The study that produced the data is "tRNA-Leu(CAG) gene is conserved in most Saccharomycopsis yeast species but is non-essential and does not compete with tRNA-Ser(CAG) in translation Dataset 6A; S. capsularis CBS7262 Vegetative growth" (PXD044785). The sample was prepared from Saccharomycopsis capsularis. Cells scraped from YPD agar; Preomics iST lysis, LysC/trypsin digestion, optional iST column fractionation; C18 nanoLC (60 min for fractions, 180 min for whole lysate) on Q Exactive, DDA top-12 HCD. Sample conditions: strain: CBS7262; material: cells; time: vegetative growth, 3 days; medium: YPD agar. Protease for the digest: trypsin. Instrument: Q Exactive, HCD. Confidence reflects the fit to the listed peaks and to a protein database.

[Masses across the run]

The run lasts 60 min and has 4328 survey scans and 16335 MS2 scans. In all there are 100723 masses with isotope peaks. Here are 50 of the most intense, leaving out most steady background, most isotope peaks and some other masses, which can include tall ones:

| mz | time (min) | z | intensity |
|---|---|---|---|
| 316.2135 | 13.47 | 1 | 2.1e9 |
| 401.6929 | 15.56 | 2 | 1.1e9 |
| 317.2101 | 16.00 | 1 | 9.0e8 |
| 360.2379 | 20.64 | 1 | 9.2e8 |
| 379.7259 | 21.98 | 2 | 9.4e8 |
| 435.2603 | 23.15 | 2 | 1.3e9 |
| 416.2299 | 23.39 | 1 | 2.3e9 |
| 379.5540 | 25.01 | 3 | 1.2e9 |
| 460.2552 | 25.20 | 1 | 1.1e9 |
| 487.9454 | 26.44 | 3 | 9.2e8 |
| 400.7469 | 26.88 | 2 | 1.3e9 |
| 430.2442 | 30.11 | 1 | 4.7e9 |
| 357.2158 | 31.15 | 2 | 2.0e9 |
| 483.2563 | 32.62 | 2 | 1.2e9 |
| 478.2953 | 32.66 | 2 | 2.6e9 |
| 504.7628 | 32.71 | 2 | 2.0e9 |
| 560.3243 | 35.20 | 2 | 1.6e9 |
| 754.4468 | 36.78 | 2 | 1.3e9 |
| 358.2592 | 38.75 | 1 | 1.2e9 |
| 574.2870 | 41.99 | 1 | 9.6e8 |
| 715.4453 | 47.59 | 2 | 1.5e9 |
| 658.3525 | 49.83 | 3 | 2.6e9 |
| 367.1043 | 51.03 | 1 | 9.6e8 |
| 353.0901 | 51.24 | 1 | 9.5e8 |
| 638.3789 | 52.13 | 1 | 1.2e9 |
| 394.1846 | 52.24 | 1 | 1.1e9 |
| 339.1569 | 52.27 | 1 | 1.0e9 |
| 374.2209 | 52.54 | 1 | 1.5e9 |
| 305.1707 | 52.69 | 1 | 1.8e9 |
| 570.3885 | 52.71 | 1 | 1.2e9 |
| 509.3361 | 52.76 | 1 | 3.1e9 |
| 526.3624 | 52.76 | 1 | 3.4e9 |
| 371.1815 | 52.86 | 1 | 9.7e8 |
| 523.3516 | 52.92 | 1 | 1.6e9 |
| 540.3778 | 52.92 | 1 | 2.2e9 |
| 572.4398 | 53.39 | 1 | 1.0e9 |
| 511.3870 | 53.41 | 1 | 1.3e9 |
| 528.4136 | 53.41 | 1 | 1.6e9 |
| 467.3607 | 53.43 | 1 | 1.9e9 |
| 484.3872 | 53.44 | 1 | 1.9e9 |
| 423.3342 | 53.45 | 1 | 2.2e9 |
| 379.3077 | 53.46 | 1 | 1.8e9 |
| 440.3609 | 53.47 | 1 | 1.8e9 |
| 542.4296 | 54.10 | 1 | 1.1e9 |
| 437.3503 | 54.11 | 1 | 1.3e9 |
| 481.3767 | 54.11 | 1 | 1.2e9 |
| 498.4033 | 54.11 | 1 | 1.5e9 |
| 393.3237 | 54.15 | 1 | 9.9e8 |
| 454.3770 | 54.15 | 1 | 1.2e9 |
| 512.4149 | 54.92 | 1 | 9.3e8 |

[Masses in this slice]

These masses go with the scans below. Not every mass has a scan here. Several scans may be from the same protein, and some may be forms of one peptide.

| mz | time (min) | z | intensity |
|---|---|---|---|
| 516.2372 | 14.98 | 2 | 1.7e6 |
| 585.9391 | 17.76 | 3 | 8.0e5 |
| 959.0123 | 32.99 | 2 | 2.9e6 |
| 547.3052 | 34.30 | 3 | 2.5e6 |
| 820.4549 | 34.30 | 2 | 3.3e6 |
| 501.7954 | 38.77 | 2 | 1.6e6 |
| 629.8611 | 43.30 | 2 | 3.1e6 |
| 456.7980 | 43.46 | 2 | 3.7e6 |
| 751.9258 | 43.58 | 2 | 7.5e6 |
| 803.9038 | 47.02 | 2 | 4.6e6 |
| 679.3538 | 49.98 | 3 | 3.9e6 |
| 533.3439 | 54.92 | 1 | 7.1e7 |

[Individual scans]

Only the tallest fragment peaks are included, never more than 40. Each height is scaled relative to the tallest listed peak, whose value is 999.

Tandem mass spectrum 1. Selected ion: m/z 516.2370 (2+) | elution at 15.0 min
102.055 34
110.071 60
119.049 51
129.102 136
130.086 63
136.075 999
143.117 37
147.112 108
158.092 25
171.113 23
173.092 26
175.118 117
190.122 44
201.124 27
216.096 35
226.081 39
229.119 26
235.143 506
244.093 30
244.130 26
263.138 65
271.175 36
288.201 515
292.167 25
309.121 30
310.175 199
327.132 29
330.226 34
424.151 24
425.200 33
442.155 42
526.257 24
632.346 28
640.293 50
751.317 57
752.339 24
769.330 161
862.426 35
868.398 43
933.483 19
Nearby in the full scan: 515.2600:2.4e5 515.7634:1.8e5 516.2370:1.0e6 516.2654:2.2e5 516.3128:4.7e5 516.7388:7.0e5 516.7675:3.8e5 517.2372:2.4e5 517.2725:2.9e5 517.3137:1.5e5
Peptide call: VYENTDYK
Conf.: 98%
Source protein: Alpha-mannosidase (DASC09_052720, A0AAV5QSU6, Saccharomycopsis crataegensis)
Peaks accounted for:
102.055 34 immonium E
110.071 60 n/a
119.049 51 n/a
129.102 136 y1-H2O
130.086 63 y1-NH3
136.075 999 immonium Y
143.117 37 n/a
147.112 108 y1
158.092 25 n/a
171.113 23 n/a
173.092 26 n/a
175.118 117 n/a
190.122 44 n/a
201.124 27 n/a
216.096 35 NT internal
226.081 39 EN-H2O internal
229.119 26 n/a
235.143 506 a2
244.093 30 EN internal
244.130 26 n/a
263.138 65 b2
271.175 36 n/a
288.201 515 n/a
292.167 25 n/a
309.121 30 n/a
310.175 199 y2
327.132 29 n/a
330.226 34 n/a
424.151 24 n/a
425.200 33 y3
442.155 42 n/a
526.257 24 n/a
632.346 28 n/a
640.293 50 y5
751.317 57 y6-H2O
752.339 24 n/a
769.330 161 y6
862.426 35 n/a
868.398 43 n/a
933.483 19 n/a

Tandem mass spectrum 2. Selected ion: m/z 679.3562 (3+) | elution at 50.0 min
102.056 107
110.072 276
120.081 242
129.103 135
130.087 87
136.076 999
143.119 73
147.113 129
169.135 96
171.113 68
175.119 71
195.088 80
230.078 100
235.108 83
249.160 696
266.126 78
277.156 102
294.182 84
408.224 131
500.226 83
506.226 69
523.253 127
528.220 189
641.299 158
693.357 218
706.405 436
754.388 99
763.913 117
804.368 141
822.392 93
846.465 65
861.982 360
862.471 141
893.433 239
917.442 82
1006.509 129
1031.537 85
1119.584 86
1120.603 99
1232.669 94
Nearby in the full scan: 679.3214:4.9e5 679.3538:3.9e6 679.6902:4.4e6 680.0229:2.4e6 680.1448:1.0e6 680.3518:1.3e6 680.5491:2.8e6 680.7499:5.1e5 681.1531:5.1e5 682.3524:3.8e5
Peptide call: IYDFAGHPLVVEGIDNFK picked at isotope +2
Conf.: 90%
Source protein: Eukaryotic translation initiation factor 3 subunit B (PRT1, A0AAV5QE10, Saccharomycopsis crataegensis)
Peaks accounted for:
102.056 107 immonium E
110.072 276 immonium H
120.081 242 immonium F
129.103 135 y1-H2O
130.087 87 y1-NH3
136.076 999 immonium Y
143.119 73 GI-CO internal
147.113 129 y1
169.135 96 n/a
171.113 68 GI internal
175.119 71 n/a
195.088 80 GH internal
230.078 100 DN internal
235.108 83 n/a
249.160 696 a2
266.126 78 AGH internal
277.156 102 b2
294.182 84 y2
408.224 131 y3
500.226 83 n/a
506.226 69 y4-NH3
523.253 127 y4
528.220 189 n/a
641.299 158 n/a
693.357 218 y6
706.405 436 n/a
754.388 99 n/a
763.913 117 n/a
804.368 141 b7
822.392 93 n/a
846.465 65 n/a
861.982 360 n/a
862.471 141 n/a
893.433 239 n/a
917.442 82 n/a
1006.509 129 n/a
1031.537 85 n/a
1119.584 86 n/a
1120.603 99 n/a
1232.669 94 n/a

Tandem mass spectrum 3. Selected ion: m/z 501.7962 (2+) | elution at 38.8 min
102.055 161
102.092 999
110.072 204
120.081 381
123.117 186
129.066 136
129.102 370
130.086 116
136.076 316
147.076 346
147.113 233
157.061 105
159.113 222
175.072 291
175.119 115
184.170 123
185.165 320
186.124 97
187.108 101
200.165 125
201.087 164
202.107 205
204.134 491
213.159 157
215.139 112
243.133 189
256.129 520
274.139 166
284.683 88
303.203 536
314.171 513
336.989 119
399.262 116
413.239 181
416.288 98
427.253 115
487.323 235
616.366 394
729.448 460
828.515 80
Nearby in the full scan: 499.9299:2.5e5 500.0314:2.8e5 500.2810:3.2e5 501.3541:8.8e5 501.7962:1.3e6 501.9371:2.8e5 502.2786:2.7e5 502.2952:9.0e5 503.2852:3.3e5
Peptide call: SSVLEAIVGK
Conf.: 99%
Source protein: dynamin GTPase (DASC09_002030, A0AAV5QFB7, Saccharomycopsis crataegensis)
Peaks accounted for:
102.055 161 immonium E
102.092 999 n/a
110.072 204 n/a
120.081 381 n/a
123.117 186 n/a
129.066 136 n/a
129.102 370 y1-H2O
130.086 116 y1-NH3
136.076 316 n/a
147.076 346 a2
147.113 233 y1
157.061 105 b2-H2O
159.113 222 n/a
175.072 291 b2
175.119 115 n/a
184.170 123 n/a
185.165 320 VL-CO internal
186.124 97 y2-H2O
187.108 101 y2-NH3
200.165 125 n/a
201.087 164 EA internal
202.107 205 n/a
204.134 491 y2
213.159 157 VL internal
215.139 112 LE-CO internal
243.133 189 LE internal
256.129 520 b3-H2O
274.139 166 b3
284.683 88 n/a
303.203 536 y3
314.171 513 LEA internal
336.989 119 n/a
399.262 116 y4-NH3
413.239 181 VLEA internal
416.288 98 y4
427.253 115 LEAI internal
487.323 235 y5
616.366 394 y6
729.448 460 y7
828.515 80 y8

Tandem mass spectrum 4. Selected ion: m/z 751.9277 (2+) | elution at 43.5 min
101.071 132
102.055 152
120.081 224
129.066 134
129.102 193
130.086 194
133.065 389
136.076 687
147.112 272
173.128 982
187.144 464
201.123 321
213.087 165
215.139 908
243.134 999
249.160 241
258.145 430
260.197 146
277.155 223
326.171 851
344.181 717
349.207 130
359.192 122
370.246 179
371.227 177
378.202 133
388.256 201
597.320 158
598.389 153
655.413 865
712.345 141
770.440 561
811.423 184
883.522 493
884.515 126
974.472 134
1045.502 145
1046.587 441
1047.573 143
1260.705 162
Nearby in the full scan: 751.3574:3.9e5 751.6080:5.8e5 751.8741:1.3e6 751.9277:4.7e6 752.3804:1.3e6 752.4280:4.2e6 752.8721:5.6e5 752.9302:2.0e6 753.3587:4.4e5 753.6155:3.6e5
Peptide call: none found

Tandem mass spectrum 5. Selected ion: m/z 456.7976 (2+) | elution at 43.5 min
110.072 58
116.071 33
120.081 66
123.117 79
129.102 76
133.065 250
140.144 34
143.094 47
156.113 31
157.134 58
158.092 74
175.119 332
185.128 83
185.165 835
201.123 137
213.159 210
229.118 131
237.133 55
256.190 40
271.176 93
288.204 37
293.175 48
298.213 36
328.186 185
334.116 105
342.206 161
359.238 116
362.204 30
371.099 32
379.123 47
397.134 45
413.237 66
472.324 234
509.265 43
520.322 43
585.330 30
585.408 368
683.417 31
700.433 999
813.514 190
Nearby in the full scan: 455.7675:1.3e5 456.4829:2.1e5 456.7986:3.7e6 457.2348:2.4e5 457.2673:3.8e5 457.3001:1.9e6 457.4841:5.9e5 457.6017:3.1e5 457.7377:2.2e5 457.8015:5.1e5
Peptide call: VLDLLALR
Conf.: 99%
Source protein: dynamin GTPase (DASC09_002030, A0AAV5QFB7, Saccharomycopsis crataegensis)
Peaks accounted for:
110.072 58 n/a
116.071 33 n/a
120.081 66 n/a
123.117 79 n/a
129.102 76 n/a
133.065 250 n/a
140.144 34 n/a
143.094 47 n/a
156.113 31 n/a
157.134 58 LA-CO internal
158.092 74 y1-NH3
175.119 332 y1
185.128 83 LA internal
185.165 835 a2
201.123 137 LD-CO internal
213.159 210 b2
229.118 131 LD internal
237.133 55 n/a
256.190 40 n/a
271.176 93 y2-NH3
288.204 37 y2
293.175 48 n/a
298.213 36 LLA internal
328.186 185 b3
334.116 105 n/a
342.206 161 y6-NH3++
359.238 116 y3
362.204 30 n/a
371.099 32 n/a
379.123 47 n/a
397.134 45 n/a
413.237 66 DLLA internal
472.324 234 y4
509.265 43 n/a
520.322 43 n/a
585.330 30 n/a
585.408 368 y5
683.417 31 n/a
700.433 999 y6
813.514 190 y7

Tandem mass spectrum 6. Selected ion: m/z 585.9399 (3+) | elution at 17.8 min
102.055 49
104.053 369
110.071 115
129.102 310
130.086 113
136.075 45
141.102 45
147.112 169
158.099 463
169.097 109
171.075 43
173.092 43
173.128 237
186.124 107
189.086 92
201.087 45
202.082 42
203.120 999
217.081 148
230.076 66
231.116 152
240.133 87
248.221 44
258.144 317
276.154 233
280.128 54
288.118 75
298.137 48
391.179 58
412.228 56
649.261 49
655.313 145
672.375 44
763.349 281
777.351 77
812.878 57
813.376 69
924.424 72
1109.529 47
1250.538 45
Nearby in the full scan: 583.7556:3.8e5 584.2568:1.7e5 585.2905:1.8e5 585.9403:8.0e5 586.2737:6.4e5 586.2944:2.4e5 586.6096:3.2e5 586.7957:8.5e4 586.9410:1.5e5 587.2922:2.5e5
Peptide call: MVSEAEK(cam)FKEEDEK
Conf.: 90%
Source protein: Hsp70 family chaperone (DASC09_012550, A0AAV5QHI8, Saccharomycopsis crataegensis)
Peaks accounted for:
102.055 49 immonium E
104.053 369 immonium M
110.071 115 n/a
129.102 310 y1-H2O
130.086 113 y1-NH3
136.075 45 n/a
141.102 45 n/a
147.112 169 y1
158.099 463 n/a
169.097 109 n/a
171.075 43 n/a
173.092 43 EA-CO internal
173.128 237 n/a
186.124 107 n/a
189.086 92 SE-CO internal
201.087 45 EA internal
202.082 42 n/a
203.120 999 a2
217.081 148 SE internal
230.076 66 n/a
231.116 152 b2
240.133 87 n/a
248.221 44 n/a
258.144 317 y2-H2O
276.154 233 y2
280.128 54 n/a
288.118 75 SEA internal
298.137 48 n/a
391.179 58 y3
412.228 56 n/a
649.261 49 y5
655.313 145 y10++
672.375 44 n/a
763.349 281 y12++
777.351 77 y6
812.878 57 y13++
813.376 69 y13++ isotope
924.424 72 y7
1109.529 47 y8
1250.538 45 n/a

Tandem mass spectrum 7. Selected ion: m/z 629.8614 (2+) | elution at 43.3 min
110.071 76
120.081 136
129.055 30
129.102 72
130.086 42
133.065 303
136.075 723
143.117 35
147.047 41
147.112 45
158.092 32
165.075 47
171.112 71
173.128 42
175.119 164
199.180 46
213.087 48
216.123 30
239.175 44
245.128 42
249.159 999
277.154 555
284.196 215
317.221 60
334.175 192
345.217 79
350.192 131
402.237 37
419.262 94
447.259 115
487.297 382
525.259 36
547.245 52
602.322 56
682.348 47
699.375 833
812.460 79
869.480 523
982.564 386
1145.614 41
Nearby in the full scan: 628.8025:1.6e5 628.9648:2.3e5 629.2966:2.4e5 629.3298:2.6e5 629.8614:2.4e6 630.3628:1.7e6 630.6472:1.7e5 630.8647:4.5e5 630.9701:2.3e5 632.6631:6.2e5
Peptide call: unidentified

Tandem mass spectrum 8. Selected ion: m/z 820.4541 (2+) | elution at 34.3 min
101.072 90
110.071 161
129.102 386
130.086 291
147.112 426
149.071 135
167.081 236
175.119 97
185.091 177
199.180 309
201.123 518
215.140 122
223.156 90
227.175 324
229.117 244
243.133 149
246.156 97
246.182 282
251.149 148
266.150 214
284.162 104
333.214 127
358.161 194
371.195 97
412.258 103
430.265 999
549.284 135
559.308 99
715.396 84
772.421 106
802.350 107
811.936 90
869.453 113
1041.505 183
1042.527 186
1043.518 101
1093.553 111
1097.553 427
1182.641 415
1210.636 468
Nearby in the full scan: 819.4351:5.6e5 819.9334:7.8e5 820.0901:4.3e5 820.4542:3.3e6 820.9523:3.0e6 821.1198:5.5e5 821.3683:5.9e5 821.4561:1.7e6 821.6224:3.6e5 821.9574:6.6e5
Peptide call: EIEIVRENNIPSVK
Conf.: 90%
Source protein: Fatty acid synthase subunit alpha (DASC09_027220, A0AAV5QKT0, Saccharomycopsis crataegensis)
Peaks accounted for:
101.072 90 n/a
110.071 161 n/a
129.102 386 y1-H2O
130.086 291 y1-NH3
147.112 426 y1
149.071 135 n/a
167.081 236 PS-H2O internal
175.119 97 n/a
185.091 177 PS internal
199.180 309 n/a
201.123 518 n/a
215.140 122 a2
223.156 90 n/a
227.175 324 n/a
229.117 244 n/a
243.133 149 b2
246.156 97 n/a
246.182 282 y2
251.149 148 n/a
266.150 214 PSV-H2O internal
284.162 104 PSV internal
333.214 127 y3
358.161 194 n/a
371.195 97 n/a
412.258 103 y4-H2O
430.265 999 y4
549.284 135 b9++
559.308 99 n/a
715.396 84 n/a
772.421 106 n/a
802.350 107 n/a
811.936 90 p-NH3++
869.453 113 n/a
1041.505 183 n/a
1042.527 186 n/a
1043.518 101 n/a
1093.553 111 n/a
1097.553 427 b9
1182.641 415 a10
1210.636 468 b10

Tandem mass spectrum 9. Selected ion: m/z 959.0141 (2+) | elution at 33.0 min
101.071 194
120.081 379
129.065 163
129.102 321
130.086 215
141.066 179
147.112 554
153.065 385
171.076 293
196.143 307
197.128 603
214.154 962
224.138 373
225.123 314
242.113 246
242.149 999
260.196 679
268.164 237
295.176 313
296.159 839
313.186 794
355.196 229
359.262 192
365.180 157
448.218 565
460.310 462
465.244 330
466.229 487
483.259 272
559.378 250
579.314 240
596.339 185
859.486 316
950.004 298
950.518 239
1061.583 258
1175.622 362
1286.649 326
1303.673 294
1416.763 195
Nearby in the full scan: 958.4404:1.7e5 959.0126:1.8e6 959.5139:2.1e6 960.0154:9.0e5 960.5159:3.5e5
Peptide call: no confident match

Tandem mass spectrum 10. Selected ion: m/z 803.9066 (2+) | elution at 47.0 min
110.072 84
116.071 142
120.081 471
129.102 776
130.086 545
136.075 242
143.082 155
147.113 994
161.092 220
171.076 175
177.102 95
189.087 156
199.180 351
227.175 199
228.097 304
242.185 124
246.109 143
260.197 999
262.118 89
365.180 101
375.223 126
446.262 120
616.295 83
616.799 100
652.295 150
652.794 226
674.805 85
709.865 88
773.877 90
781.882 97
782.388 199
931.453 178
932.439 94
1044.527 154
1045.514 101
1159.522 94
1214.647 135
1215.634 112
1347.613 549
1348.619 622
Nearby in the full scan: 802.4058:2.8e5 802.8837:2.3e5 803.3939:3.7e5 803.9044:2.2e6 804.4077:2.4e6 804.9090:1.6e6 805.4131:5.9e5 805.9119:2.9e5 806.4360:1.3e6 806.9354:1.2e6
Peptide call: none found

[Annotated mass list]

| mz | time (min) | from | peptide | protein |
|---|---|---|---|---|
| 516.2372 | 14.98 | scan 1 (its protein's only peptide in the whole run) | VYENTDYK | Alpha-mannosidase (A0AAV5QSU6) (rests on one peptide) |
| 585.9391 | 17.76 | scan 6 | MVSEAEK(cam)FKEEDEK | Hsp70 family chaperone (A0AAV5QHI8) |
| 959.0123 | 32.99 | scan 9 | unlabelled | - |
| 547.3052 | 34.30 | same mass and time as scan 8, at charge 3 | EIEIVRENNIPSVK | Fatty acid synthase subunit alpha (A0AAV5QKT0) |
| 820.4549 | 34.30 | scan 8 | EIEIVRENNIPSVK | Fatty acid synthase subunit alpha (A0AAV5QKT0) |
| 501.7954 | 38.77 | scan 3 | SSVLEAIVGK | dynamin GTPase (A0AAV5QFB7) |
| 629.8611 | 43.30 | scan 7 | unlabelled | - |
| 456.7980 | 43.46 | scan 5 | VLDLLALR | dynamin GTPase (A0AAV5QFB7) |
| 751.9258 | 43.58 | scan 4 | unlabelled | - |
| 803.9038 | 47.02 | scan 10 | unlabelled | - |
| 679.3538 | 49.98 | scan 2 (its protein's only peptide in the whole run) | IYDFAGHPLVVEGIDNFK picked at isotope +2 | PRT1 (rests on one peptide) |
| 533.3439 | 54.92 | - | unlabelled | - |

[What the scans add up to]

- Scans 3 and 5: 2 peptides of dynamin GTPase (DASC09_002030, A0AAV5QFB7, Saccharomycopsis crataegensis). These scans cover residues 258-267 and 582-589 of its 910 residues.